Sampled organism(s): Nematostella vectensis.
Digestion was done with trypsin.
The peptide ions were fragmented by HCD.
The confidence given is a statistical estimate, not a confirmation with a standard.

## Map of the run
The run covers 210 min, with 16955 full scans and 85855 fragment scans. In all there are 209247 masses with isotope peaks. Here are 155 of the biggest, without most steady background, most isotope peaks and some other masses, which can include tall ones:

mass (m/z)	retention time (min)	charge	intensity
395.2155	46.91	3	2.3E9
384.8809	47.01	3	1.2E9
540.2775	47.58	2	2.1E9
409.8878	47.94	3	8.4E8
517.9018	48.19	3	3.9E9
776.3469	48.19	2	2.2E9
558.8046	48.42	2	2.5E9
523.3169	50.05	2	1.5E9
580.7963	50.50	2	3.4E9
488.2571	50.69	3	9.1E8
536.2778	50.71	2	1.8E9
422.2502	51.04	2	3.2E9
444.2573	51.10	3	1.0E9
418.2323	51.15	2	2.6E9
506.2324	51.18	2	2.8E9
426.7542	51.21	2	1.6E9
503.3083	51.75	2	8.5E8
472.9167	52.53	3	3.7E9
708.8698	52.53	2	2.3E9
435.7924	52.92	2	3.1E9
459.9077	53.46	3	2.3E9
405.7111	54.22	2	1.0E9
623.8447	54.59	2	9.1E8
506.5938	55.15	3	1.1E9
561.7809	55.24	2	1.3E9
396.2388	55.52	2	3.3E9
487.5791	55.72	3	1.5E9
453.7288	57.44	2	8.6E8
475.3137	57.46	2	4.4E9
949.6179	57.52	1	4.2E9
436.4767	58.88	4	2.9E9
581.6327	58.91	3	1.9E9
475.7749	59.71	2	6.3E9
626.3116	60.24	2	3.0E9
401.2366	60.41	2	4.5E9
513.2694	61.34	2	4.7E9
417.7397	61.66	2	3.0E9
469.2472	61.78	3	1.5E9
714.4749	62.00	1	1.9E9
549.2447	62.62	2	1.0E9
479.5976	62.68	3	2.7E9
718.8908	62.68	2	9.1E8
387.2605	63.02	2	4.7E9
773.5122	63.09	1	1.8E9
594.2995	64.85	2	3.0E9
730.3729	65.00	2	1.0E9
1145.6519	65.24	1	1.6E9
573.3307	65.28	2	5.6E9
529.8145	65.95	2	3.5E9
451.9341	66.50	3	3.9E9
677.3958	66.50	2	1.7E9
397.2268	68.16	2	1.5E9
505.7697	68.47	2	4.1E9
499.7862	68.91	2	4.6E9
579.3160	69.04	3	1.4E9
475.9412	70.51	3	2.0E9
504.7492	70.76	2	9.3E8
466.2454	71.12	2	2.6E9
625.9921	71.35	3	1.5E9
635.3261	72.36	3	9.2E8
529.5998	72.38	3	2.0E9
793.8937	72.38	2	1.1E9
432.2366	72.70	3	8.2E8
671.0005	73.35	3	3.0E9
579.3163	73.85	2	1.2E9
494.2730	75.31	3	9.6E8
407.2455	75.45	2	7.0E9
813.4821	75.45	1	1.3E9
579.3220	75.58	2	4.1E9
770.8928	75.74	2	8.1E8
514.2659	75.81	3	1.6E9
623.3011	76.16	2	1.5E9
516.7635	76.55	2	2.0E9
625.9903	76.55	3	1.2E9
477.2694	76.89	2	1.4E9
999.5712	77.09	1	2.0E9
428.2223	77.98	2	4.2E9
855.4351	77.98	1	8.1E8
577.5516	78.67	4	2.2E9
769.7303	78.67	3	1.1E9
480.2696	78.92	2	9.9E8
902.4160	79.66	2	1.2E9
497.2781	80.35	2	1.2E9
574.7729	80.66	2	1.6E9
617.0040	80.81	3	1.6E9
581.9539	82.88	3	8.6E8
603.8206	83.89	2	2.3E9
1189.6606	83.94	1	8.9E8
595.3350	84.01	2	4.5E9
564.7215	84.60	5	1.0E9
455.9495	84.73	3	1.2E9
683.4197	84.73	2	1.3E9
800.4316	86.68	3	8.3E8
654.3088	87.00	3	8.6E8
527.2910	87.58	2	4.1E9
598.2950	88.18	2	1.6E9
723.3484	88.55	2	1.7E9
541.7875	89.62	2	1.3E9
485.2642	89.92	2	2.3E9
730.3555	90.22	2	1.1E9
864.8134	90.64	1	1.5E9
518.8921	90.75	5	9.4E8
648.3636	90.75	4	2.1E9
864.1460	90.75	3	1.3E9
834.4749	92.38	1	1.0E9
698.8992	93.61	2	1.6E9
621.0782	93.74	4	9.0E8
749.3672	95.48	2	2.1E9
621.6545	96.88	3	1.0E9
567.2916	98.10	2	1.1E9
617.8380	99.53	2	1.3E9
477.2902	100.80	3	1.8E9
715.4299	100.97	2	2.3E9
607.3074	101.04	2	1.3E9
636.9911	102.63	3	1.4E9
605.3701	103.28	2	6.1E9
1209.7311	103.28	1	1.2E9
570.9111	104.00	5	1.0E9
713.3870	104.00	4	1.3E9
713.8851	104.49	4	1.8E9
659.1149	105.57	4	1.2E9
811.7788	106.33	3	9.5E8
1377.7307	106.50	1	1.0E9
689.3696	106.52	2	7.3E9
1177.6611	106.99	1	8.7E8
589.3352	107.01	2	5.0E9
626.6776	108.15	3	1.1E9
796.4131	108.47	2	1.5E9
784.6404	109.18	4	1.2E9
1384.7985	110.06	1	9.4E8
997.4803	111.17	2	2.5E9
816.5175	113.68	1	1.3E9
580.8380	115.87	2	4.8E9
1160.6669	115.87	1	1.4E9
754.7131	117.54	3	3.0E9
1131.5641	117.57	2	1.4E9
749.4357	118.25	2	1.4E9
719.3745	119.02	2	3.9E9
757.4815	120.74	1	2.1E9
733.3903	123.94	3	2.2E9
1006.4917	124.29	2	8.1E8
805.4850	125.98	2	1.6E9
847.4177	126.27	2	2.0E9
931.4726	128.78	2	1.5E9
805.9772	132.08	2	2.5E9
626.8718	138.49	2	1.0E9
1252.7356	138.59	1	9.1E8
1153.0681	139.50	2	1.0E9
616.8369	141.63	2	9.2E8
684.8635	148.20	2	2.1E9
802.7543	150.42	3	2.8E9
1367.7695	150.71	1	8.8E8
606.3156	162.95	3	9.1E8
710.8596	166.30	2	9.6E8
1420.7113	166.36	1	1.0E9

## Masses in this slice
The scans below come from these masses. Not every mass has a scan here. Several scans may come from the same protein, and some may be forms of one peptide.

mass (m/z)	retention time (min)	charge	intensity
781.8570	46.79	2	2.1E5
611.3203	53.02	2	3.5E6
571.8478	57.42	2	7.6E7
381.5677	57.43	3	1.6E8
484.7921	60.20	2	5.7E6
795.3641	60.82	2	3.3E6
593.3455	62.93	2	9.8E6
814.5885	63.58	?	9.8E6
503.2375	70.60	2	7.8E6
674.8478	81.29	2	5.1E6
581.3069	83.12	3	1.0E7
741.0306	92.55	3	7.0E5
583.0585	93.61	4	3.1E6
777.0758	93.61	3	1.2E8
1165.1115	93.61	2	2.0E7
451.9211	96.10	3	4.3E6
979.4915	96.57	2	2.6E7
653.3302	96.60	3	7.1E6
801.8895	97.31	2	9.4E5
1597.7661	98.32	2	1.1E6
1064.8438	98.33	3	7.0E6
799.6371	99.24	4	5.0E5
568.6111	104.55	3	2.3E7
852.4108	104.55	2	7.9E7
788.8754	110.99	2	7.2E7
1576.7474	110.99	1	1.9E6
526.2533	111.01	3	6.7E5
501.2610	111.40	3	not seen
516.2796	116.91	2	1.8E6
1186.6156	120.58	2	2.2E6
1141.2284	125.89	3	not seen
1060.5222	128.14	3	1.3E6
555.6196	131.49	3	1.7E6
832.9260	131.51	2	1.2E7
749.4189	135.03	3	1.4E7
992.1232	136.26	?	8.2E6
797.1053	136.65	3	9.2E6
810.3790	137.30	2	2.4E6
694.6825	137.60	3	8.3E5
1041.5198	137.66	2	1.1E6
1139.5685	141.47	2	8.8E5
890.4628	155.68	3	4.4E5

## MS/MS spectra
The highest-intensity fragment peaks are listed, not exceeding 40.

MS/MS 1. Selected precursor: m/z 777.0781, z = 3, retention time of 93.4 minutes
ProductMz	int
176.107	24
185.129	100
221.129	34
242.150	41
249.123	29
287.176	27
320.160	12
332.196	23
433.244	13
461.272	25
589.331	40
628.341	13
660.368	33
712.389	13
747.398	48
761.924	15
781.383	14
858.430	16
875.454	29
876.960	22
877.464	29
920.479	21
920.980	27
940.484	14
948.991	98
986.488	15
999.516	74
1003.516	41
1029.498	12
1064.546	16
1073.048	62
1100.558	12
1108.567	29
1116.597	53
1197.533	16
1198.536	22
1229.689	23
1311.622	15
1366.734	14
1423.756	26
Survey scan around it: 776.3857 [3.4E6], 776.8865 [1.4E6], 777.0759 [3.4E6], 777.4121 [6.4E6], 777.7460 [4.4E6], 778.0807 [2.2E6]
Labelled peaks: 185.129 (b(2)), 948.991 (y(19)++), 999.516 (y(20)++), 1073.048 (y(21)++), 1116.597 (y(11)), 747.398 (y(8)), 1003.516 (y(10)), 242.150 (internal-IQ), 589.331 (y(6)), 221.129 (internal-FT-CO), 660.368 (y(7)), 875.454 (y(9)), 1108.567 (y(22)++), 877.464 (y(17)++ iso1), 249.123 (internal-FT), 920.980 (y(18)++ iso1), 1423.756 (y(14)), 461.272 (y(4)), 332.196 (b(3)), 1229.689 (y(12)), 876.960 (y(17)++), 920.479 (y(18)++), 1064.546 (y(21)-NH3++), 858.430 (y(9)-NH3), 986.488 (y(10)-NH3), 761.924 (y(15)++), 1366.734 (y(13)), 940.484 (y(19)-NH3++), 433.244 (b(4)), 712.389 (y(14)++), 320.160 (internal-AFT)
Top candidate: IAFTGSTEVGHIIQQSAGASNLK
Conf.: very high, 99%

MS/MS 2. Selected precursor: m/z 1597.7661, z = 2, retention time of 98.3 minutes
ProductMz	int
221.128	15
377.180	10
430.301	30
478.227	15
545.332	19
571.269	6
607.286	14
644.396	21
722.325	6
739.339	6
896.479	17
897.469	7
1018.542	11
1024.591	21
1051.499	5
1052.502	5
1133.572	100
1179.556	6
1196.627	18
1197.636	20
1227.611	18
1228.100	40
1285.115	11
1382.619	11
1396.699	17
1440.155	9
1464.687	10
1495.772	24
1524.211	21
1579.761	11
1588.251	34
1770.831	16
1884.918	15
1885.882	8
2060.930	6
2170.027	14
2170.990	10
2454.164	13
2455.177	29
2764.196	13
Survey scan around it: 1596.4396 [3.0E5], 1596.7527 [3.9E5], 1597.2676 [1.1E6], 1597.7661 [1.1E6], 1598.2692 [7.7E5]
Labelled peaks: 1588.251 (precursor-NH3++), 430.301 (y(4)), 2455.177 (y(23) iso1), 1495.772 (y(14)), 644.396 (y(6)), 1197.636 (y(11) iso1), 545.332 (y(5)), 1196.627 (y(11)), 896.479 (y(8)), 1396.699 (y(13)), 1770.831 (y(16)), 478.227 (b(4)), 221.128 (a(2)), 607.286 (b(5)-H2O), 2454.164 (y(23)), 377.180 (b(3)), 571.269 (internal-PSTGEV), 739.339 (b(6))
Top candidate: TFQTFNPSTGEVIC[Carbamidomethyl]DVAEGDKHDVDIAVK selected as M+2
Conf.: high, 85%
Next best: anything else, very low, 15%

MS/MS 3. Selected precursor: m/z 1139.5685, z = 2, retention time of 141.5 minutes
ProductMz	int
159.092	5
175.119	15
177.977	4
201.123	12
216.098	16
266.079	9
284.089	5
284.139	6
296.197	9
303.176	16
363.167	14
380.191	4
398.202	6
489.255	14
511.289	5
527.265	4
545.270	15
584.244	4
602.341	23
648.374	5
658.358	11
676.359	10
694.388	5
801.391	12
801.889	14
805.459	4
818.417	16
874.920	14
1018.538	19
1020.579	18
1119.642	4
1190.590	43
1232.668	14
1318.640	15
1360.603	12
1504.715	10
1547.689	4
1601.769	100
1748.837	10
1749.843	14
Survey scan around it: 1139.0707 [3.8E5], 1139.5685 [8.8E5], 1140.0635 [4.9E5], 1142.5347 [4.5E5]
Labelled peaks: 1601.769 (y(13)), 1190.590 (y(10)), 602.341 (y(4)), 1018.538 (y(8)), 303.176 (y(2)), 216.098 (internal-SQ), 818.417 (y(6)), 1318.640 (y(11)), 175.119 (y(1)), 874.920 (y(14)++), 363.167 (internal-SQF), 1749.843 (y(14) iso1), 489.255 (y(3)), 801.889 (y(13)++ iso1), 201.123 (b(2)), 801.391 (y(13)++), 658.358 (b(6)-H2O), 1504.715 (y(12)), 676.359 (b(6)), 1748.837 (y(14)), 296.197 (b(3)-H2O), 284.139 (internal-PW), 159.092 (immonium W), 511.289 (b(5)-H2O), 648.374 (a(6)), 584.244 (internal-PWQGD)
Top candidate: LSLSQFPWQGDSITDLWQR selected as M+1
Conf.: very high, 99%

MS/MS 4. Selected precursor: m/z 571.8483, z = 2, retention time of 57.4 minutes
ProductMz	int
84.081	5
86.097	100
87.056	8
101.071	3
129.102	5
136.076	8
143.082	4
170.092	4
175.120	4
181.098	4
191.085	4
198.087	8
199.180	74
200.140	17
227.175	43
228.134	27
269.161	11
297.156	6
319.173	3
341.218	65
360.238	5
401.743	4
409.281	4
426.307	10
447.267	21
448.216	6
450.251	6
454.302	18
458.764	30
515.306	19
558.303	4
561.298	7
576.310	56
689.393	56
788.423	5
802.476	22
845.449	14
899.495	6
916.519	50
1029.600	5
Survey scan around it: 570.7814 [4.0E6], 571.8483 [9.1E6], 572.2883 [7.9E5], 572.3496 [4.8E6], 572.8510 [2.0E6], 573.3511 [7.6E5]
Labelled peaks: 86.097 (immonium L/I), 199.180 (a(2)), 341.218 (b(3)), 576.310 (y(5)), 689.393 (y(6)), 916.519 (y(8)), 227.175 (b(2)), 458.764 (y(8)++), 228.134 (internal-LN), 802.476 (y(7)), 447.267 (y(4)), 515.306 (y(9)++), 454.302 (b(4)), 200.140 (internal-LN-CO), 426.307 (a(4)), 87.056 (immonium N), 450.251 (y(8)-NH3++), 899.495 (y(8)-NH3), 84.081 (immonium K-NH3), 129.102 (y(1)-H2O), 1029.600 (y(9)), 360.238 (y(3)), 558.303 (y(5)-H2O), 401.743 (y(7)++)
Top candidate: ILNLIESGRK
Conf.: very high, 99%

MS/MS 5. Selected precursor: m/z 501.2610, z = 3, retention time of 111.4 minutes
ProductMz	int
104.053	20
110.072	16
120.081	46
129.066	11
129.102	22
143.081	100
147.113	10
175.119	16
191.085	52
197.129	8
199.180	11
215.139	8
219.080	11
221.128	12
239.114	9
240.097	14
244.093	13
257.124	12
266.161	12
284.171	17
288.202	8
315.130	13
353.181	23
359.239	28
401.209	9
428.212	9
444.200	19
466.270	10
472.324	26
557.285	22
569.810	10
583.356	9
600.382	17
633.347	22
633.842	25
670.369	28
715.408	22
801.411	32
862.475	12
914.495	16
Labelled peaks: 191.085 (a(2)), 801.411 (y(6)), 670.369 (y(5)), 633.842 (y(10)-NH3++), 557.285 (y(4)), 129.102 (y(1)-H2O), 104.053 (immonium M), 444.200 (y(3)), 284.171 (y(2)), 110.072 (immonium H), 914.495 (y(7)), 266.161 (y(2)-H2O), 219.080 (b(2)), 147.113 (y(1)), 569.810 (y(9)-NH3++), 401.209 (y(6)++)
Top candidate: SMQQLLMLLC[Carbamidomethyl]HK
Conf.: very high, 99%

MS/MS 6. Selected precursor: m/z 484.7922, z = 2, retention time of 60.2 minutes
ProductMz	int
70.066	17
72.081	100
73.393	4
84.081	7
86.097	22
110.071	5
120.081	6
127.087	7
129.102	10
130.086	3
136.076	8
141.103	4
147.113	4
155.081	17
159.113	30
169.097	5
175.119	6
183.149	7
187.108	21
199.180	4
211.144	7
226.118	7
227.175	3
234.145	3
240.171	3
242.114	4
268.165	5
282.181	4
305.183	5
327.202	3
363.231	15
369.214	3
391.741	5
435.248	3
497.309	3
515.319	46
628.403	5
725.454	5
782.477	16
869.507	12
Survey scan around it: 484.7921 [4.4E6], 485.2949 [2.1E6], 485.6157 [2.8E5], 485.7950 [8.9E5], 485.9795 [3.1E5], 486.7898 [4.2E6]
Labelled peaks: 72.081 (immonium V), 515.319 (y(5)), 159.113 (a(2)), 86.097 (immonium L/I), 187.108 (b(2)), 70.066 (immonium P), 155.081 (internal-GP), 782.477 (y(8)), 363.231 (y(7)++), 869.507 (y(9)), 129.102 (y(1)-H2O), 84.081 (immonium K-NH3), 226.118 (b(3)-H2O), 211.144 (internal-PL), 183.149 (internal-PL-CO), 127.087 (internal-GP-CO), 725.454 (y(7)), 628.403 (y(6)), 305.183 (y(3)), 391.741 (y(8)++), 268.165 (internal-GPL), 169.097 (b(2)-H2O), 147.113 (y(1)), 282.181 (internal-PLA), 242.114 (internal-SGP), 234.145 (y(2)), 369.214 (internal-PLAS), 130.086 (y(1)-NH3), 497.309 (y(5)-H2O)
Top candidate: VSGPLPLASK
Conf.: very high, 99%

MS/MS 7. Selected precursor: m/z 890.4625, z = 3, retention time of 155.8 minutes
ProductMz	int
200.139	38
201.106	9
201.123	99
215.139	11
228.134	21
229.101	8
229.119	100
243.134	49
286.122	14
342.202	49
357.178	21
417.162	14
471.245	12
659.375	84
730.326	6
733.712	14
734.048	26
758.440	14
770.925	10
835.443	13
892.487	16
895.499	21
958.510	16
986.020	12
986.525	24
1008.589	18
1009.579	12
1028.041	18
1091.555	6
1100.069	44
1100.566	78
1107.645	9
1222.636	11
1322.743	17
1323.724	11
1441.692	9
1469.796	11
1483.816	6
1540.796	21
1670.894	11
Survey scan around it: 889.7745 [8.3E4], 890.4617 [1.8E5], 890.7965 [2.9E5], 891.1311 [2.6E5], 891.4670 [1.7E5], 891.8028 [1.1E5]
Labelled peaks: 229.119 (b(2)), 201.123 (a(2)), 659.375 (y(6)), 1100.566 (y(20)++ iso1), 342.202 (b(3)), 243.134 (internal-LE), 1100.069 (y(20)++), 200.139 (internal-NL-CO), 986.525 (y(18)++ iso1), 895.499 (y(8)), 228.134 (internal-NL), 1008.589 (y(9)), 1322.743 (y(12)), 758.440 (y(7)), 286.122 (internal-PMG), 417.162 (internal-PMGM), 835.443 (y(15)++), 986.020 (y(18)++), 471.245 (b(4)), 1469.796 (y(13)), 215.139 (internal-LE-CO), 770.925 (y(14)++), 201.106 (internal-PM-CO), 1107.645 (y(10)), 229.101 (internal-PM), 1091.555 (y(20)-NH3++)
Top candidate: DILEPMGMIEAFNTVIHVPNLSTK
Conf.: very high, 99%

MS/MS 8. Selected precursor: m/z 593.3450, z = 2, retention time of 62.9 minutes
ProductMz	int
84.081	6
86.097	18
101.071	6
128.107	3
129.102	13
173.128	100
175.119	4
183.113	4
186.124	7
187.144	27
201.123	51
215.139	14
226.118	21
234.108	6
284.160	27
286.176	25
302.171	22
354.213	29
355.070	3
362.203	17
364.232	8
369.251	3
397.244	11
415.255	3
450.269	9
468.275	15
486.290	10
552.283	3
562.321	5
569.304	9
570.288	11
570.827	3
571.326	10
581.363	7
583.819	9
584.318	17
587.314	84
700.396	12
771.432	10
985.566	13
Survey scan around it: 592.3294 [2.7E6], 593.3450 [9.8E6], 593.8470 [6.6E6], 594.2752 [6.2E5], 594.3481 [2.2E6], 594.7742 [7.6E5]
Labelled peaks: 173.128 (a(2)), 587.314 (y(5)), 201.123 (b(2)), 354.213 (internal-PQK), 284.160 (b(3)-H2O), 187.144 (internal-TI-CO), 286.176 (internal-TIA), 302.171 (b(3)), 226.118 (internal-PQ), 86.097 (immonium L/I), 362.203 (y(3)), 215.139 (internal-TI), 985.566 (y(9)), 700.396 (y(6)), 397.244 (b(4)-H2O), 570.288 (y(5)-NH3), 486.290 (b(5)), 771.432 (y(7)), 569.304 (y(5)-H2O), 581.363 (b(6)-H2O), 101.071 (immonium Q), 84.081 (immonium K-NH3), 234.108 (y(2)), 183.113 (b(2)-H2O), 415.255 (b(4))
Top candidate: TVTIAIPQKNT
Conf.: very high, 99%

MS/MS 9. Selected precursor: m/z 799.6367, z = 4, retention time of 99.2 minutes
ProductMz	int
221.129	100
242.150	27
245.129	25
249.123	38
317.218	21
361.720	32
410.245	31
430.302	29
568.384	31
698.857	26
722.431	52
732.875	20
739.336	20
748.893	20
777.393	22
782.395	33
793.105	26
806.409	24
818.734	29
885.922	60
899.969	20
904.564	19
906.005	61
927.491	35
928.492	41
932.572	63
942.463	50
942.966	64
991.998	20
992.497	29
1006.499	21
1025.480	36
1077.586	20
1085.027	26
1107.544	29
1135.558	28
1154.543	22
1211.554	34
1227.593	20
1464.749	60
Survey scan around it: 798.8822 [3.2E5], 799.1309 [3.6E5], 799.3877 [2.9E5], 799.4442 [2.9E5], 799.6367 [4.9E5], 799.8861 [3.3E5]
Labelled peaks: 221.129 (a(2)), 942.966 (y(17)++ iso1), 885.922 (y(16)++), 942.463 (y(17)++), 249.123 (b(2)), 818.734 (y(23)+++), 992.497 (y(18)++ iso1), 430.302 (y(4)), 1135.558 (y(21)++), 1085.027 (y(20)++), 698.857 (y(13)++), 317.218 (y(3)), 1227.593 (y(23)++), 739.336 (b(6)), 991.998 (y(18)++)
Top candidate: TFQTFNPSTGEVIC[Carbamidomethyl]DVAEGDKHDVDIAVK selected as M+3
Conf.: high, 90%

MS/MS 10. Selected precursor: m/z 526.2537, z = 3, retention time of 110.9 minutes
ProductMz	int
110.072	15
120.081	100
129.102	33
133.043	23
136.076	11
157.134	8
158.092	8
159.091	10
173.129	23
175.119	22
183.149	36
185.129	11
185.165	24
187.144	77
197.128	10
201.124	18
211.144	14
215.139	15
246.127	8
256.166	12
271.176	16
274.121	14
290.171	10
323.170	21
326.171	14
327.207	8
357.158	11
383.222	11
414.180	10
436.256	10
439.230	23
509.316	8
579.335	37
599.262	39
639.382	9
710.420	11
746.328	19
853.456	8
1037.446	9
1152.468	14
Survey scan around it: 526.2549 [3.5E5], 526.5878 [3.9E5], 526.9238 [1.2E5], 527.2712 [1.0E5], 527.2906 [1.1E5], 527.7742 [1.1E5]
Labelled peaks: 120.081 (immonium F), 187.144 (a(2)), 599.262 (y(4)), 183.149 (internal-IP-CO), 133.043 (immonium C(cam)), 439.230 (y(3)), 175.119 (y(1)), 746.328 (y(5)), 215.139 (b(2)), 1152.468 (y(9)), 211.144 (internal-IP), 326.171 (internal-PLD), 136.076 (immonium Y), 197.128 (b(2)-H2O), 1037.446 (y(8)), 158.092 (y(1)-NH3)
Top candidate: TIPLDGSFFC[Carbamidomethyl]YTR
Conf.: very high, 99%

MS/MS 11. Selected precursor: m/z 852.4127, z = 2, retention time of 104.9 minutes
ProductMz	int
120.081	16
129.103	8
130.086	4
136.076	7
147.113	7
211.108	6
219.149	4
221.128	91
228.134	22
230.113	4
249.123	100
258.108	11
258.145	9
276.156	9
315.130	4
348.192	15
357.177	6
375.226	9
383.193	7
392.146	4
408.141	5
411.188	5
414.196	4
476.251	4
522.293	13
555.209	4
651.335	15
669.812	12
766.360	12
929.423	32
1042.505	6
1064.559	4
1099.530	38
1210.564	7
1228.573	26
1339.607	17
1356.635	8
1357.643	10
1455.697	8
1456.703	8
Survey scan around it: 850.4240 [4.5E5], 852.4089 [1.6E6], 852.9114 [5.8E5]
Labelled peaks: 249.123 (b(2)), 221.128 (a(2)), 1099.530 (y(9)), 929.423 (y(7)), 1228.573 (y(10)), 228.134 (internal-VQ), 1339.607 (y(11)-NH3), 120.081 (immonium F), 651.335 (y(5)), 348.192 (b(3)), 522.293 (y(4)), 669.812 (y(11)-H2O++), 766.360 (y(6)), 258.108 (internal-QE), 1357.643 (y(11) iso1), 276.156 (y(2)), 375.226 (y(3)), 258.145 (y(2)-H2O), 1356.635 (y(11)), 129.103 (y(1)-H2O), 1456.703 (y(12) iso1), 1455.697 (y(12)), 136.076 (immonium Y), 1210.564 (y(10)-H2O), 147.113 (y(1)), 1042.505 (y(8)), 357.177 (internal-VQE), 408.141 (internal-YDE), 130.086 (y(1)-NH3), 476.251 (b(4)), 414.196 (internal-VQEG), 392.146 (internal-DEF), 555.209 (internal-YDEF), 315.130 (internal-QEG), 230.113 (internal-QE-CO)
Top candidate: TFVQEGIYDEFVEK
Conf.: very high, 99%

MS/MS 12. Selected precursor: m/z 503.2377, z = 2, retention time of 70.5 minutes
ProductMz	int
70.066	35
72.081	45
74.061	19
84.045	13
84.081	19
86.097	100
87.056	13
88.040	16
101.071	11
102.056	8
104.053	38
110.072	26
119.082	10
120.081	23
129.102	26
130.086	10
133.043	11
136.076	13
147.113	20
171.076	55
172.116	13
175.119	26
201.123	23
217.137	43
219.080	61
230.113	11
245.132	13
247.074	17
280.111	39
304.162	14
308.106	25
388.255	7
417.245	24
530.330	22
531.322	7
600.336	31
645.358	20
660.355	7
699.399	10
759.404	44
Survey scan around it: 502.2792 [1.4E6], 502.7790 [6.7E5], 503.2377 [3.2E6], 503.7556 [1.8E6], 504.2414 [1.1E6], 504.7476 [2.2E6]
Labelled peaks: 86.097 (immonium L/I), 219.080 (a(2)), 759.404 (y(6)), 104.053 (immonium M), 175.119 (y(1)), 417.245 (y(3)), 530.330 (y(4)), 645.358 (y(5)), 247.074 (b(2)), 88.040 (a(1)), 304.162 (y(2)), 84.045 (immonium E-H2O), 87.056 (immonium N), 102.056 (immonium E)
Top candidate: DMNDIIER
Conf.: very high, 99%

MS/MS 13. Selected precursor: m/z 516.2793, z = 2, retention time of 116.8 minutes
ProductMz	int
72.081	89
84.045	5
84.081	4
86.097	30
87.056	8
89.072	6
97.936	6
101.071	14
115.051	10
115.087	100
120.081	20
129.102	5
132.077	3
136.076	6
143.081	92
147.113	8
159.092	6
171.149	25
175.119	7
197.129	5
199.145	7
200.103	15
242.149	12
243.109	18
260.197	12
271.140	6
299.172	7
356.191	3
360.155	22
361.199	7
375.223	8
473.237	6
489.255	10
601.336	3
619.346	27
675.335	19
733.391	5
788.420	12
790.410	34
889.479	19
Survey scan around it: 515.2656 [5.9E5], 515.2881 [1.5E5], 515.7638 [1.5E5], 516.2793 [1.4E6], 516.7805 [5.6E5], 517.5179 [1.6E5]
Labelled peaks: 115.087 (a(1)), 143.081 (b(1)), 72.081 (immonium V), 790.410 (y(7)), 86.097 (immonium L/I), 619.346 (y(5)), 360.155 (internal-PFD), 120.081 (immonium F), 889.479 (y(8)), 242.149 (b(2)), 260.197 (y(2)), 147.113 (y(1)), 87.056 (immonium N), 375.223 (y(3)), 299.172 (b(3)), 271.140 (internal-VGN), 473.237 (internal-PFDL), 733.391 (y(6)), 129.102 (y(1)-H2O), 84.081 (immonium K-NH3), 601.336 (y(5)-H2O)
Top candidate: [Carbamyl]-VVGNPFDLK
Conf.: high, 90%

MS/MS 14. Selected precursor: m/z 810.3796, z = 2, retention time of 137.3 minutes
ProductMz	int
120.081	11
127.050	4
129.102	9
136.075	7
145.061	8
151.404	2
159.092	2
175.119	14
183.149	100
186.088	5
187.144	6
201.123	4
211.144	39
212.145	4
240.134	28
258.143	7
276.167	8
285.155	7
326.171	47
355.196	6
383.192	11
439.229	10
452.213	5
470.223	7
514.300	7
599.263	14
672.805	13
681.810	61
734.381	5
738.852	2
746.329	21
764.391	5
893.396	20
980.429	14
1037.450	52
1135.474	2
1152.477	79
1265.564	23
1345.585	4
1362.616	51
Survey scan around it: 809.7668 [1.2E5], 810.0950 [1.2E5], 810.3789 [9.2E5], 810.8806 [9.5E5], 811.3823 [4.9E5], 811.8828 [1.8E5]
Relative to scan 10, this peptide measures about 43.01 Da heavier. The peaks in common include that scan's y(1), y(3), y(4), y(5), y(8) and y(9). Moved by the same mass: scan 10's b(2) to 258.143.
Labelled peaks: 183.149 (internal-IP-CO), 1152.477 (y(9)), 681.810 (y(11)++), 1037.450 (y(8)), 1362.616 (y(11)), 326.171 (internal-PLD), 211.144 (internal-IP), 240.134 (b(2)-H2O), 1265.564 (y(10)), 746.329 (y(5)), 893.396 (y(6)), 980.429 (y(7)), 175.119 (y(1)), 599.263 (y(4)), 672.805 (y(11)-H2O++), 383.192 (internal-PLDG), 120.081 (immonium F), 439.229 (y(3)), 276.167 (y(2)), 145.061 (b(1)), 470.223 (internal-PLDGS), 258.143 (b(2)), 136.075 (immonium Y), 355.196 (b(3)), 1345.585 (y(11)-NH3)
Top candidate: [Carbamyl]-TIPLDGSFFC[Carbamidomethyl]YTR
Conf.: high, 85%
Next best: anything else, very low, 15%

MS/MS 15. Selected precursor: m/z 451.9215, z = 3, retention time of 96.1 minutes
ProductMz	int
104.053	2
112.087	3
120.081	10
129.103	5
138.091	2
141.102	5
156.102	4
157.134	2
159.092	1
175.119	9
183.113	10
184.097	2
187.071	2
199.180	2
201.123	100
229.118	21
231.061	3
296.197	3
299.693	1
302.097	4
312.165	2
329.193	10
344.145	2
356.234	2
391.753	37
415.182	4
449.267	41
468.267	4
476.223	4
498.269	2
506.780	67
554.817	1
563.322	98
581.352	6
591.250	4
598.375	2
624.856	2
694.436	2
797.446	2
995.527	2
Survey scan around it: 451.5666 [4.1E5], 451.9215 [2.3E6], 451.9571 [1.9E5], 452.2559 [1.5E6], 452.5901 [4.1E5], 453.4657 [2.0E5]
Labelled peaks: 201.123 (a(2)), 563.322 (y(10)++), 506.780 (y(9)++), 449.267 (y(8)++), 391.753 (y(7)++), 229.118 (b(2)), 329.193 (y(3)), 175.119 (y(1)), 581.352 (y(5)-NH3), 302.097 (internal-DDA), 415.182 (internal-IDDA), 468.267 (y(4)-NH3), 112.087 (immonium R-NH3), 231.061 (internal-DD), 356.234 (y(6)++), 694.436 (y(6)-NH3), 344.145 (internal-IDD), 498.269 (y(9)-NH3++), 598.375 (y(5)), 995.527 (y(9)-NH3), 187.071 (internal-DA), 312.165 (y(3)-NH3), 299.693 (y(5)++)
Top candidate: DLIDDALLRPGR
Conf.: very high, 99%

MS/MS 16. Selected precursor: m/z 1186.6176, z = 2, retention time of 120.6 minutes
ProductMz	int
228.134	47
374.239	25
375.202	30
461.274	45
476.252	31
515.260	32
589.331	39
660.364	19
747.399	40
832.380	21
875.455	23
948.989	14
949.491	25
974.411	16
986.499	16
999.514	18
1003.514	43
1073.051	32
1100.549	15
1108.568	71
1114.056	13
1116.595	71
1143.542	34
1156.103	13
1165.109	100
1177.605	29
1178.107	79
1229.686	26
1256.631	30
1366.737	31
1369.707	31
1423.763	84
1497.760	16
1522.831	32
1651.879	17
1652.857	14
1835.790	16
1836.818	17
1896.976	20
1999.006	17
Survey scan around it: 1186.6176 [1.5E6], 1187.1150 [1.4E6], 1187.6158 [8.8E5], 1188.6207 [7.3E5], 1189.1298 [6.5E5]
Against scan 1, the neutral mass is about 43.01 Da heavier. The peaks in common include that scan's y(11), y(12), y(13), y(14), y(19)++, y(20)++, y(21)++ and y(22)++. Moved by the same mass: scan 1's b(2) to 228.134, b(3) to 375.202, b(4) to 476.252.
Labelled peaks: 1423.763 (y(14)), 1178.107 (precursor-NH3++), 1108.568 (y(22)++), 1116.595 (y(11)), 228.134 (b(2)), 461.274 (y(4)), 1003.514 (y(10)), 747.399 (y(8)), 589.331 (y(6)), 1143.542 (b(11)), 515.260 (b(5)-H2O), 1073.051 (y(21)++), 1522.831 (y(15)), 1366.737 (y(13)), 1369.707 (b(13)), 476.252 (b(4)), 1256.631 (b(12)), 375.202 (b(3)), 1177.605 (precursor-H2O++), 1229.686 (y(12)), 374.239 (y(3)), 949.491 (y(19)++ iso1), 875.455 (y(9)), 832.380 (b(8)-H2O), 1896.976 (y(19)), 660.364 (y(7)), 999.514 (y(20)++), 1651.879 (y(16)), 1999.006 (b(20)), 1497.760 (b(14)), 986.499 (y(10)-NH3), 948.989 (y(19)++)
Top candidate: [Carbamyl]-IAFTGSTEVGHIIQQSAGASNLK
Conf.: moderate, 80%
Next best: anything else, very low, 20%

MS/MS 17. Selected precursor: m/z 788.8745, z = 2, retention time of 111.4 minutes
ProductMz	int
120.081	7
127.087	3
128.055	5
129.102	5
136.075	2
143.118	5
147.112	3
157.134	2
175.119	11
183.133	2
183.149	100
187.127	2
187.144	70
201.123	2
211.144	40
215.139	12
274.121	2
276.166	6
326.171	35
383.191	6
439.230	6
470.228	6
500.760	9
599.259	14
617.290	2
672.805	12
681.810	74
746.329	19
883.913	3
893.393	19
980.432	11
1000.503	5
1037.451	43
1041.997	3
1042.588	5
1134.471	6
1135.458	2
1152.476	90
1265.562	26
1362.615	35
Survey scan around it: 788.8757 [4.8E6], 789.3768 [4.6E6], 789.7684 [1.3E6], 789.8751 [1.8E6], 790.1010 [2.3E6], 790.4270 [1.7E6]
Same neutral mass as scan 10, at another charge and at about the same time. The peaks in common include scan 10's b(2), y(1), y(3), y(4), y(5), y(8) and y(9).
Labelled peaks: 183.149 (internal-IP-CO), 1152.476 (y(9)), 681.810 (y(11)++), 187.144 (a(2)), 1037.451 (y(8)), 211.144 (internal-IP), 1362.615 (y(11)), 326.171 (internal-PLD), 1265.562 (y(10)), 893.393 (y(6)), 746.329 (y(5)), 599.259 (y(4)), 672.805 (y(11)-H2O++), 215.139 (b(2)), 175.119 (y(1)), 980.432 (y(7)), 120.081 (immonium F), 439.230 (y(3)), 1134.471 (y(9)-H2O), 383.191 (internal-PLDG), 276.166 (y(2)), 470.228 (internal-PLDGS), 1135.458 (y(9)-NH3), 617.290 (internal-PLDGSF), 136.075 (immonium Y)
Top candidate: TIPLDGSFFC[Carbamidomethyl]YTR
Conf.: very high, 99%

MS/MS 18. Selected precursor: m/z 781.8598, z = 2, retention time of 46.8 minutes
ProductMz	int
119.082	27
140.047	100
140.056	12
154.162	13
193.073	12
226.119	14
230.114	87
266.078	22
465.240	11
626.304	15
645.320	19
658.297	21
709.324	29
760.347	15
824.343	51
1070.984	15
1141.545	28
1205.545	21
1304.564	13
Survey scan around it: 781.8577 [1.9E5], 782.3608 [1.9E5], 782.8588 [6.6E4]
Labelled peaks: 230.114 (b(2)), 824.343 (y(7)), 709.324 (y(6)), 1141.545 (y(11)-CH4SO), 658.297 (y(12)-H2O++), 1205.545 (y(11)), 645.320 (y(6)-CH4SO), 760.347 (y(7)-CH4SO)
Top candidate: TQQGPQVDGEQM[Oxidation]TK
Conf.: high, 90%

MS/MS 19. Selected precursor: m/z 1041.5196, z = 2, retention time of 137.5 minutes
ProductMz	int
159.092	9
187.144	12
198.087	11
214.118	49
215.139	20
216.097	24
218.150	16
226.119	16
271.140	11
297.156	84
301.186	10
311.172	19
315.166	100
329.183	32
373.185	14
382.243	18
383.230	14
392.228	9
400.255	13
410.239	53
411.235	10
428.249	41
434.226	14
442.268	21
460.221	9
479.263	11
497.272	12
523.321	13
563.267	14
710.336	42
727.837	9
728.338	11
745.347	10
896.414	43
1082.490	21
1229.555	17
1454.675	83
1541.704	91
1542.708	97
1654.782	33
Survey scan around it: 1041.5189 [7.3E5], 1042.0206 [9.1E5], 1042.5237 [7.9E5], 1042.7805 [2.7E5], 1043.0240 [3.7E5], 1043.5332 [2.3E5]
Labelled peaks: 315.166 (b(3)), 1542.708 (y(12) iso1), 1541.704 (y(12)), 297.156 (b(3)-H2O), 1454.675 (y(11)), 410.239 (b(4)-H2O), 214.118 (b(2)), 896.414 (y(7)), 710.336 (y(6)), 428.249 (b(4)), 1654.782 (y(13)), 329.183 (internal-NTL), 216.097 (internal-NT), 442.268 (internal-NTLI), 1082.490 (y(8)), 215.139 (internal-TL), 311.172 (internal-NTL-H2O), 1229.555 (y(9)), 226.119 (internal-PQ), 218.150 (y(2)), 563.267 (y(5)), 434.226 (y(4)), 373.185 (internal-PQF), 400.255 (a(4)), 523.321 (b(5)-H2O), 187.144 (internal-TL-CO), 198.087 (internal-NT-H2O), 728.338 (y(11)++ iso1), 745.347 (internal-PQFWW), 727.837 (y(11)++), 159.092 (immonium W), 460.221 (internal-SPQF)
Top candidate: VNTLISPQFWWFETDAK
Conf.: very high, 99%

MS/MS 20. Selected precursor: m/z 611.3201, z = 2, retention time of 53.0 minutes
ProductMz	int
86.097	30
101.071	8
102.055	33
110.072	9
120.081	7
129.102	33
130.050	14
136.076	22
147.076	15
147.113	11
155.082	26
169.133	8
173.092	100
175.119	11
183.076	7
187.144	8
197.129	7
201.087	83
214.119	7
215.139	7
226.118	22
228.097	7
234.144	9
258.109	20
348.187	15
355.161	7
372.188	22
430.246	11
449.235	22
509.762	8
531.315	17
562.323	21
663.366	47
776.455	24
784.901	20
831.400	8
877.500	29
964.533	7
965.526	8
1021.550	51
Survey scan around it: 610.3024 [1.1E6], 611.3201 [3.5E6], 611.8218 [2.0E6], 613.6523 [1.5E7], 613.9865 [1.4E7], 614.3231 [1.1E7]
Labelled peaks: 173.092 (a(2)), 201.087 (b(2)), 1021.550 (y(11)), 663.366 (y(7)), 129.102 (y(1)-H2O), 102.055 (immonium E), 86.097 (immonium L/I), 877.500 (y(9)), 776.455 (y(8)), 449.235 (y(5)), 562.323 (y(6)), 258.109 (b(3)), 348.187 (y(4)), 430.246 (y(9)-H2O++), 147.113 (y(1)), 234.144 (y(2)), 187.144 (internal-TL-CO), 183.076 (b(2)-H2O), 197.129 (internal-TL-H2O), 964.533 (y(10)), 215.139 (internal-TL)
Top candidate: AEGSTLTLTGGSK
Conf.: very high, 99%

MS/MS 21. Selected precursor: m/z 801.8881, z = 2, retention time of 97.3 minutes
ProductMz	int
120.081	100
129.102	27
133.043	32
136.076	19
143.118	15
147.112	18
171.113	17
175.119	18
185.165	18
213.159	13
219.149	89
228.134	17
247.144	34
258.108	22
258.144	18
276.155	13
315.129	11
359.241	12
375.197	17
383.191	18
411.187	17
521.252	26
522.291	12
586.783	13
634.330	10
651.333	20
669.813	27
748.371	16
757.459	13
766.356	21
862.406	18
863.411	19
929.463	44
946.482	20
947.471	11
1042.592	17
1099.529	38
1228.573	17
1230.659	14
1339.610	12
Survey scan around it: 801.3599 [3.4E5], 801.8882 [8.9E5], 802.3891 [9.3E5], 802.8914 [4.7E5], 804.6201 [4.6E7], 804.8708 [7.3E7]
Against scan 11, the neutral mass is about 101.05 Da lighter. Recurring here: scan 11's y(1), y(2), y(4), y(5), y(6) and y(9). Moved by the same mass: scan 11's b(3) to 247.144 (b(2) here), b(4) to 375.197 (b(3) here).
Labelled peaks: 120.081 (immonium F), 219.149 (a(2)), 1099.529 (y(9)), 247.144 (b(2)), 669.813 (y(11)-H2O++), 129.102 (y(1)-H2O), 258.108 (internal-QE), 766.356 (y(6)), 651.333 (y(5)), 136.076 (immonium Y), 147.112 (y(1)), 258.144 (y(2)-H2O), 228.134 (internal-VQ), 375.197 (b(3)), 171.113 (internal-GI), 143.118 (internal-GI-CO), 276.155 (y(2)), 522.291 (y(4)), 1339.610 (y(11)-NH3), 315.129 (internal-QEG)
Top candidate: FVQEGIYDEFVEK
Conf.: very high, 99%

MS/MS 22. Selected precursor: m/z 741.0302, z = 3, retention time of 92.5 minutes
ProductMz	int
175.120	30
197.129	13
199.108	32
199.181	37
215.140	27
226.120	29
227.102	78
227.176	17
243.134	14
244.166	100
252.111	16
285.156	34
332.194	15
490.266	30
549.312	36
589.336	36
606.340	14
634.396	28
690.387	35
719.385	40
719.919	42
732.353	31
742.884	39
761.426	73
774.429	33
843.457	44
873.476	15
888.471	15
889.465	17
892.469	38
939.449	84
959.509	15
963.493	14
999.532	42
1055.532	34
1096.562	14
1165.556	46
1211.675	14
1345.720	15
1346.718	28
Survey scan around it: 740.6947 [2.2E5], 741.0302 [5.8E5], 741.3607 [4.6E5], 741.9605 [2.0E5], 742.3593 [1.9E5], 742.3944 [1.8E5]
Labelled peaks: 244.166 (y(2)), 939.449 (b(9)), 761.426 (y(7)), 1165.556 (b(11)), 719.385 (b(7)-H2O), 892.469 (y(8)), 589.336 (y(5)), 549.312 (b(5)), 690.387 (y(6)), 1055.532 (y(9))
Top candidate: ALHNLTSSDPEYMATTMLPK selected as M+1
Conf.: high, 90%

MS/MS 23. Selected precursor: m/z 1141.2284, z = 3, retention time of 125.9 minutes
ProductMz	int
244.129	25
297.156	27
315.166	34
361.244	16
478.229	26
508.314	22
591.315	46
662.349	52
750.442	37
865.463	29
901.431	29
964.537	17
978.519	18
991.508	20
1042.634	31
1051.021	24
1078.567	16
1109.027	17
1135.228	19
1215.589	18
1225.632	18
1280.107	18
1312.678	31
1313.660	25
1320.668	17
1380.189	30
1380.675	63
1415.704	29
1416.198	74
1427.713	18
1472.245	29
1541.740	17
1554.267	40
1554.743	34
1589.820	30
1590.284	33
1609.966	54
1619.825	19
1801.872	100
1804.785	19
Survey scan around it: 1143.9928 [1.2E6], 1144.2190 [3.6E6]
Labelled peaks: 1801.872 (y(15)), 1416.198 (y(25)++ iso1), 662.349 (b(6)), 591.315 (b(5)), 750.442 (y(6)), 315.166 (b(3)), 1312.678 (y(11)), 1380.189 (y(24)++), 1415.704 (y(25)++), 865.463 (y(7)), 1472.245 (y(26)++), 901.431 (y(15)++), 297.156 (b(3)-H2O), 478.229 (b(4)), 244.129 (b(2)), 1051.021 (y(18)++), 508.314 (y(4)), 991.508 (b(9)), 1135.228 (precursor-NH3+++), 1619.825 (b(15)), 1225.632 (y(10)), 1215.589 (y(21)++), 1427.713 (y(12)), 1280.107 (y(22)++), 1320.668 (b(12)), 1541.740 (y(13)), 964.537 (y(8)), 361.244 (y(3)), 1078.567 (y(9))
Top candidate: DKAYLASLETLDNGKPYNDSFNVDLEFTIK selected as M+1
Conf.: high, 85%
Next best: DKAYLASLETLDN[Deamidated]GKPYNDSFNVDLEFTIK, very low, 10%

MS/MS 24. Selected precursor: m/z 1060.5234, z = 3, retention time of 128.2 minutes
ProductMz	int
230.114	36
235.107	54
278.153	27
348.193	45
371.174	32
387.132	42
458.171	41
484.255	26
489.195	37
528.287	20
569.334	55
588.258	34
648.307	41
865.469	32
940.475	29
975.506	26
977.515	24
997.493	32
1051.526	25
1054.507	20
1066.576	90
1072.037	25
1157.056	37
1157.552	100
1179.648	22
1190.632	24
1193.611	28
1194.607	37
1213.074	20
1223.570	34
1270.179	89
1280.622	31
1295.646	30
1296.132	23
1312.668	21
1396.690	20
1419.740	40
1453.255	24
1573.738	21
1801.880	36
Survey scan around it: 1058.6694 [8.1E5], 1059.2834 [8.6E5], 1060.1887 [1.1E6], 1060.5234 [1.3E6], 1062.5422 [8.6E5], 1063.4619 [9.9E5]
Labelled peaks: 1157.552 (b(21)++), 235.107 (b(2)), 348.193 (b(3)), 1157.056 (y(20)-NH3++), 1801.880 (y(15)), 865.469 (y(7)), 1280.622 (y(22)++), 1295.646 (y(11)-NH3), 1051.526 (y(18)++), 1312.668 (y(11)), 1054.507 (precursor-NH3+++)
Top candidate: AYLASLETLDN[Deamidated]GKPYNDSFNVDLEFTIK selected as M+1
Conf.: moderate, 80%
Next best: anything else, very low, 20%

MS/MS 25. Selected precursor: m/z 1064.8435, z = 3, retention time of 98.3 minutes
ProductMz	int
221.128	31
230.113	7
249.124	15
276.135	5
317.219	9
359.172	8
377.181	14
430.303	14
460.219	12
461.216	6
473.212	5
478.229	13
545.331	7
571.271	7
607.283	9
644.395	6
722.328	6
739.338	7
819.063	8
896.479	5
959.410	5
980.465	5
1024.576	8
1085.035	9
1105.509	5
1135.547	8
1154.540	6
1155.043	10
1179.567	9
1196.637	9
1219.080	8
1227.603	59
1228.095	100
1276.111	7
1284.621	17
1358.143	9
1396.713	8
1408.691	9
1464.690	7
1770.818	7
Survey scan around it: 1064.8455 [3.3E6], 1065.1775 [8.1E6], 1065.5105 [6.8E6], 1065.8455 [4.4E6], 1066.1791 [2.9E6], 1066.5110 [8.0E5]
Labelled peaks: 1228.095 (y(23)++ iso1), 1227.603 (y(23)++), 221.128 (a(2)), 1284.621 (y(24)++), 249.124 (b(2)), 430.303 (y(4)), 377.181 (b(3)), 478.229 (b(4)), 460.219 (b(4)-H2O), 607.283 (b(5)-H2O), 1085.035 (y(20)++), 317.219 (y(3)), 1358.143 (y(25)++), 1408.691 (y(26)++), 1196.637 (y(11)), 1135.547 (y(21)++), 1024.576 (y(9)), 1396.713 (y(13)), 359.172 (b(3)-H2O), 1219.080 (y(23)-NH3++), 1276.111 (y(24)-NH3++), 230.113 (internal-QT), 571.271 (internal-PSTGEV), 1770.818 (y(16)), 739.338 (b(6)), 545.331 (y(5)), 722.328 (b(6)-NH3), 644.395 (y(6)), 896.479 (y(8)), 276.135 (internal-FQ)
Top candidate: TFQTFNPSTGEVIC[Carbamidomethyl]DVAEGDKHDVDIAVK
Conf.: very high, 99%

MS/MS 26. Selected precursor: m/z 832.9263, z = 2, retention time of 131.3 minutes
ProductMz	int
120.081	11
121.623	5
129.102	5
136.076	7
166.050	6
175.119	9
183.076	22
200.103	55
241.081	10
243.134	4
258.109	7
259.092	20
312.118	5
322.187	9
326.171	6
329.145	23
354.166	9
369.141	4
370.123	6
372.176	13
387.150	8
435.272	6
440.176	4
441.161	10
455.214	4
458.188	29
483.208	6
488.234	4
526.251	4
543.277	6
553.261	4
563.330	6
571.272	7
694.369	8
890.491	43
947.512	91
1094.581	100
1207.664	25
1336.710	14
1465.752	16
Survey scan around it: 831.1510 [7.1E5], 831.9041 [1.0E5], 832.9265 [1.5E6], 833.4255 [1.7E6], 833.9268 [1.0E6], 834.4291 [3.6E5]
Labelled peaks: 1094.581 (y(9)), 947.512 (y(8)), 200.103 (b(2)), 890.491 (y(7)), 458.188 (b(4)), 1207.664 (y(10)), 329.145 (b(3)), 183.076 (b(2)-NH3), 259.092 (internal-EE), 1465.752 (y(12)), 1336.710 (y(11)), 372.176 (internal-EEI), 120.081 (immonium F), 241.081 (internal-EE-H2O), 441.161 (b(4)-NH3), 354.166 (internal-EEI-H2O), 175.119 (y(1)), 322.187 (y(2)), 387.150 (internal-QEE), 694.369 (y(5)), 571.272 (b(5)), 258.109 (internal-QE), 543.277 (a(5)), 563.330 (y(4)), 435.272 (y(3)), 312.118 (b(3)-NH3), 440.176 (b(4)-H2O), 243.134 (internal-EI), 553.261 (b(5)-H2O), 369.141 (internal-QEE-H2O)
Top candidate: AQEEIFGPVMQIFR
Conf.: very high, 99%

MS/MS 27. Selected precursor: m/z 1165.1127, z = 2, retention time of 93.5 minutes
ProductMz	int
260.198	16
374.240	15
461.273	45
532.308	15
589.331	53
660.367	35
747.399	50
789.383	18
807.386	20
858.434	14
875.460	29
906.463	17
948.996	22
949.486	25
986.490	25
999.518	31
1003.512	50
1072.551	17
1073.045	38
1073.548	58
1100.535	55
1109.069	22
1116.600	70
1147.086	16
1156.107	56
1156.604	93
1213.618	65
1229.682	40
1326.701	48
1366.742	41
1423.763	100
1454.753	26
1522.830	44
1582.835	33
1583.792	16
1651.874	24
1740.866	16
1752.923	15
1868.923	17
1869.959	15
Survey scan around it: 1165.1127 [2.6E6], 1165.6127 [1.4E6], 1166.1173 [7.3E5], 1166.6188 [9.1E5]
Same neutral mass as scan 1, at another charge and at about the same time. Shared peaks include scan 1's y(10), y(11), y(12), y(13), y(14), y(19)++, y(20)++ and y(21)++.
Labelled peaks: 1423.763 (y(14)), 1156.604 (precursor-NH3++), 1116.600 (y(11)), 1213.618 (b(12)), 1073.548 (y(21)++ iso1), 1156.107 (precursor-H2O++), 1100.535 (b(11)), 589.331 (y(6)), 747.399 (y(8)), 1003.512 (y(10)), 1326.701 (b(13)), 461.273 (y(4)), 1522.830 (y(15)), 1366.742 (y(13)), 1229.682 (y(12)), 1073.045 (y(21)++), 660.367 (y(7)), 1582.835 (b(15)), 999.518 (y(20)++), 875.460 (y(9)), 1454.753 (b(14)), 986.490 (y(10)-NH3), 1651.874 (y(16)), 948.996 (y(19)++), 807.386 (b(8)), 789.383 (b(8)-H2O), 1868.923 (b(19)), 906.463 (b(9)), 260.198 (y(2)), 1740.866 (b(17)), 1752.923 (y(17)), 532.308 (y(5)), 374.240 (y(3)), 858.434 (y(9)-NH3)
Top candidate: IAFTGSTEVGHIIQQSAGASNLK
Conf.: very high, 99%

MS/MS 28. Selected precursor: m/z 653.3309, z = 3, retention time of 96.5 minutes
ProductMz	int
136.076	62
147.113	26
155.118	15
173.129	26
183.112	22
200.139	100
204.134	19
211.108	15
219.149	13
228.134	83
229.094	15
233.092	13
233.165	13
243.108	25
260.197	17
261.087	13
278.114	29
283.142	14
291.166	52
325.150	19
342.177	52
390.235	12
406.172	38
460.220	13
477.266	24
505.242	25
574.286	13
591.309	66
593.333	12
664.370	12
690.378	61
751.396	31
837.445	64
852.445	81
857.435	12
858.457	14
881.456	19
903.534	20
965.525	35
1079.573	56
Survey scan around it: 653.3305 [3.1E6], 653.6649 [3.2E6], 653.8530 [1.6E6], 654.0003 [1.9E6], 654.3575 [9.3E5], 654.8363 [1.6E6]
Labelled peaks: 200.139 (internal-QV-CO), 228.134 (internal-QV), 591.309 (y(6)), 837.445 (y(8)), 136.076 (immonium Y), 690.378 (y(7)), 291.166 (y(3)), 342.177 (internal-NQV), 406.172 (b(3)), 278.114 (b(2)), 147.113 (y(1)), 505.242 (b(4)), 243.108 (internal-NQ), 477.266 (y(5)), 204.134 (y(2)), 229.094 (internal-NN), 574.286 (y(6)-NH3), 261.087 (b(2)-NH3), 390.235 (y(4))
Top candidate: YNQVFINNQFVNSVSGK
Conf.: very high, 99%

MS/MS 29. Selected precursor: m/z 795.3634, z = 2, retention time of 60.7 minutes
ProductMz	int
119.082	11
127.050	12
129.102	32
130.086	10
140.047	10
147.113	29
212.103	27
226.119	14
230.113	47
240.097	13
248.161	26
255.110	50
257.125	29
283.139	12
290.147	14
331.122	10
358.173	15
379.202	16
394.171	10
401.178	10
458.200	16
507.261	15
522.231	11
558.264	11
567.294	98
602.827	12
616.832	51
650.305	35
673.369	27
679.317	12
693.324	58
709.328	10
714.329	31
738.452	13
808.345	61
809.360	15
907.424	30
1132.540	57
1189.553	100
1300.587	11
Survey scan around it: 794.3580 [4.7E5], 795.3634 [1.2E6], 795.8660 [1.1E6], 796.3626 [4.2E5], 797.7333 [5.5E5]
Labelled peaks: 1189.553 (y(11)), 808.345 (y(7)), 693.324 (y(6)), 1132.540 (y(10)), 255.110 (b(2)-H2O), 650.305 (y(12)-H2O++), 129.102 (y(1)-H2O), 714.329 (y(13)-H2O++), 907.424 (y(8)), 257.125 (internal-QQ), 147.113 (y(1)), 248.161 (y(2)), 379.202 (y(3)), 458.200 (b(4)), 507.261 (y(4)), 226.119 (internal-PQ), 283.139 (internal-QGP), 1300.587 (y(12)-NH3), 130.086 (y(1)-NH3), 401.178 (b(3))
Top candidate: [Carbamyl]-TQQGPQVDGEQMTK
Conf.: high, 90%

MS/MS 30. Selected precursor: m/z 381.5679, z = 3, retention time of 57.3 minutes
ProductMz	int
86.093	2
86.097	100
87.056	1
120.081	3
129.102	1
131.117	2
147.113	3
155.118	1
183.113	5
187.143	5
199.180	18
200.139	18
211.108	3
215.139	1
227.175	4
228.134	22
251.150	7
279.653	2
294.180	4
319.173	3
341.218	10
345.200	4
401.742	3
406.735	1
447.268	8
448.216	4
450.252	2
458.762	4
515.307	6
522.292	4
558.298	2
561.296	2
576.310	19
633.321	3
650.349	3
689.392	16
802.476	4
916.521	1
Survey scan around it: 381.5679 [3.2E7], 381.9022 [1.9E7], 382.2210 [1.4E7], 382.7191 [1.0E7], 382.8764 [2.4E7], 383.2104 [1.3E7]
The same neutral mass as scan 4, at another charge and at about the same time. The peaks in common include that scan's y(4), y(5), y(6), y(7), y(7)++, y(8), y(8)++ and y(9)++.
Labelled peaks: 86.097 (immonium L/I), 228.134 (internal-LN), 576.310 (y(5)), 200.139 (internal-LN-CO), 199.180 (a(2)), 689.392 (y(6)), 341.218 (b(3)), 447.268 (y(4)), 515.307 (y(9)++), 227.175 (b(2)), 458.762 (y(8)++), 345.200 (y(6)++), 802.476 (y(7)), 401.742 (y(7)++), 147.113 (y(1)), 558.298 (y(5)-H2O), 450.252 (y(8)-NH3++), 279.653 (y(5)-H2O++), 129.102 (y(1)-H2O), 916.521 (y(8)), 87.056 (immonium N)
Top candidate: ILNLIESGRK
Conf.: very high, 99%

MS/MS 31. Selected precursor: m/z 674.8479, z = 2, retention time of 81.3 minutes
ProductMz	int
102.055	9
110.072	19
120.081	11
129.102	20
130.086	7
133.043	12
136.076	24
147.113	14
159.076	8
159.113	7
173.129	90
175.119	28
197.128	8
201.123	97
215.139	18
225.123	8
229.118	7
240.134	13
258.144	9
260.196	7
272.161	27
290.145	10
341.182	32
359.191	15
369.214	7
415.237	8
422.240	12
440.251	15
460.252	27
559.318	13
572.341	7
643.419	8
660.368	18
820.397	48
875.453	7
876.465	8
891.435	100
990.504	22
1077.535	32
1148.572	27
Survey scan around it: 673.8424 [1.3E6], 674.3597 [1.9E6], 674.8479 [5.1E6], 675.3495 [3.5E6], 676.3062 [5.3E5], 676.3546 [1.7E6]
Labelled peaks: 891.435 (y(8)), 201.123 (b(2)), 173.129 (a(2)), 820.397 (y(7)), 341.182 (b(4)-H2O), 1077.535 (y(10)), 175.119 (y(1)), 460.252 (y(4)), 272.161 (b(3)), 1148.572 (y(11)), 990.504 (y(9)), 660.368 (y(6)), 440.251 (b(5)-H2O), 359.191 (b(4)), 240.134 (internal-ASV-H2O), 559.318 (y(5)), 133.043 (immonium C(cam)), 290.145 (y(2)), 258.144 (internal-ASV), 159.076 (internal-AS), 229.118 (internal-ID)
Top candidate: SLASVAC[Carbamidomethyl]TVGIDR
Conf.: very high, 99%

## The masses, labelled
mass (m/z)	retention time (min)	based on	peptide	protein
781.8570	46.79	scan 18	TQQGPQVDGEQM[Oxidation]TK	Aldehyde dehydrogenase domain-containing protein (A7RLS5)
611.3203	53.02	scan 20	AEGSTLTLTGGSK	Vesicle-fusing ATPase (A7SJ74)
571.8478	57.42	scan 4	ILNLIESGRK	Aldehyde dehydrogenase domain-containing protein (A7RLS5)
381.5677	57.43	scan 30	ILNLIESGRK	Aldehyde dehydrogenase domain-containing protein (A7RLS5)
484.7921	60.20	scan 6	VSGPLPLASK	Autophagy-related protein 27 (A7SPR6)
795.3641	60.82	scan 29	[Carbamyl]-TQQGPQVDGEQMTK	Aldehyde dehydrogenase domain-containing protein (A7RLS5)
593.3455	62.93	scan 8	TVTIAIPQKNT	Aldehyde dehydrogenase domain-containing protein (A7RLS5)
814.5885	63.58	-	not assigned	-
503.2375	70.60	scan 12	DMNDIIER	Aldehyde dehydrogenase domain-containing protein (A7RLS5)
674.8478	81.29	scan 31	SLASVAC[Carbamidomethyl]TVGIDR	Tubulin-specific chaperone D (A7SMP4)
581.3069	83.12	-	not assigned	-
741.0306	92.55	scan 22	ALHNLTSSDPEYMATTMLPK selected as M+1	Tubulin-specific chaperone D (A7SMP4)
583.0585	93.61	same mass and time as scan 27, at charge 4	IAFTGSTEVGHIIQQSAGASNLK	Aldehyde dehydrogenase domain-containing protein (A7RLS5)
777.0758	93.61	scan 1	IAFTGSTEVGHIIQQSAGASNLK	Aldehyde dehydrogenase domain-containing protein (A7RLS5)
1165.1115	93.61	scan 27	IAFTGSTEVGHIIQQSAGASNLK	Aldehyde dehydrogenase domain-containing protein (A7RLS5)
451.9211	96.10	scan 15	DLIDDALLRPGR	Vesicle-fusing ATPase (A7SJ74)
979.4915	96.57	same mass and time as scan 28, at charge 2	YNQVFINNQFVNSVSGK	Aldehyde dehydrogenase domain-containing protein (A7RLS5)
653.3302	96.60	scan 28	YNQVFINNQFVNSVSGK	Aldehyde dehydrogenase domain-containing protein (A7RLS5)
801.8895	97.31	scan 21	FVQEGIYDEFVEK	Aldehyde dehydrogenase domain-containing protein (A7RLS5)
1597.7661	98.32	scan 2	TFQTFNPSTGEVIC[Carbamidomethyl]DVAEGDKHDVDIAVK selected as M+2	Aldehyde dehydrogenase domain-containing protein (A7RLS5)
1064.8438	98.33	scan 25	TFQTFNPSTGEVIC[Carbamidomethyl]DVAEGDKHDVDIAVK	Aldehyde dehydrogenase domain-containing protein (A7RLS5)
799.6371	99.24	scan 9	TFQTFNPSTGEVIC[Carbamidomethyl]DVAEGDKHDVDIAVK selected as M+3	Aldehyde dehydrogenase domain-containing protein (A7RLS5)
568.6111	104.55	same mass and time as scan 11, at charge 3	TFVQEGIYDEFVEK	Aldehyde dehydrogenase domain-containing protein (A7RLS5)
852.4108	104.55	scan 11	TFVQEGIYDEFVEK	Aldehyde dehydrogenase domain-containing protein (A7RLS5)
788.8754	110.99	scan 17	TIPLDGSFFC[Carbamidomethyl]YTR	Aldehyde dehydrogenase domain-containing protein (A7RLS5)
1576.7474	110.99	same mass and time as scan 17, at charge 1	TIPLDGSFFC[Carbamidomethyl]YTR	Aldehyde dehydrogenase domain-containing protein (A7RLS5)
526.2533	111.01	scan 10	TIPLDGSFFC[Carbamidomethyl]YTR	Aldehyde dehydrogenase domain-containing protein (A7RLS5)
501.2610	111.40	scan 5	SMQQLLMLLC[Carbamidomethyl]HK	Tubulin-specific chaperone D (A7SMP4)
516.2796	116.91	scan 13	[Carbamyl]-VVGNPFDLK	Aldehyde dehydrogenase domain-containing protein (A7RLS5)
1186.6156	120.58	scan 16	[Carbamyl]-IAFTGSTEVGHIIQQSAGASNLK (uncertain)	Aldehyde dehydrogenase domain-containing protein (A7RLS5), if the peptide is right
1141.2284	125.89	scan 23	DKAYLASLETLDNGKPYNDSFNVDLEFTIK selected as M+1	Aldehyde dehydrogenase domain-containing protein (A7RLS5)
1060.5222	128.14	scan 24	AYLASLETLDN[Deamidated]GKPYNDSFNVDLEFTIK selected as M+1 (uncertain)	Aldehyde dehydrogenase domain-containing protein (A7RLS5), if the peptide is right
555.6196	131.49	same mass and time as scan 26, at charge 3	AQEEIFGPVMQIFR	Aldehyde dehydrogenase domain-containing protein (A7RLS5)
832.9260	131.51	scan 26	AQEEIFGPVMQIFR	Aldehyde dehydrogenase domain-containing protein (A7RLS5)
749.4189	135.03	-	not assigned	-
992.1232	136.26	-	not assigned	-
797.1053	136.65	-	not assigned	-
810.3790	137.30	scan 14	[Carbamyl]-TIPLDGSFFC[Carbamidomethyl]YTR	Aldehyde dehydrogenase domain-containing protein (A7RLS5)
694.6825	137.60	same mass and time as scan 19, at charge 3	VNTLISPQFWWFETDAK	Autophagy-related protein 27 (A7SPR6)
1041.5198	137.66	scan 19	VNTLISPQFWWFETDAK	Autophagy-related protein 27 (A7SPR6)
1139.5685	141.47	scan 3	LSLSQFPWQGDSITDLWQR selected as M+1	Tubulin-specific chaperone D (A7SMP4)
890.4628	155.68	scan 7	DILEPMGMIEAFNTVIHVPNLSTK	Vesicle-fusing ATPase (A7SJ74)

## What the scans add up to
- Scans 1, 2, 4, 8, 9, 10, 11, 12, 13, 14, 17, 18, 21, 23, 25, 26, 27, 28, 29 and 30: 13 peptides of Aldehyde dehydrogenase domain-containing protein (NEMVEDRAFT_v1g179476, A7RLS5). These scans cover residues 42-87, 121-150, 166-178, 264-286, 331-344, 353-385, 419-432, 435-442 and 513-523 of its 523 residues. Scans 16 and 24 may belong here too.
- Scans 3, 5, 22 and 31: 4 peptides of Tubulin-specific chaperone D (NEMVEDRAFT_v1g123924, A7SMP4). These scans cover residues 523-542, 626-644, 753-765 and 1041-1052 of its 1125 residues.
- Scans 6 and 19: 2 peptides of Autophagy-related protein 27 (NEMVEDRAFT_v1g246640, A7SPR6). These scans cover residues 30-46 and 133-142 of its 280 residues.
- Scans 7, 15 and 20: 3 peptides of Vesicle-fusing ATPase (NEMVEDRAFT_v1g171134, A7SJ74). These scans cover residues 187-199, 376-387 and 649-672 of its 743 residues.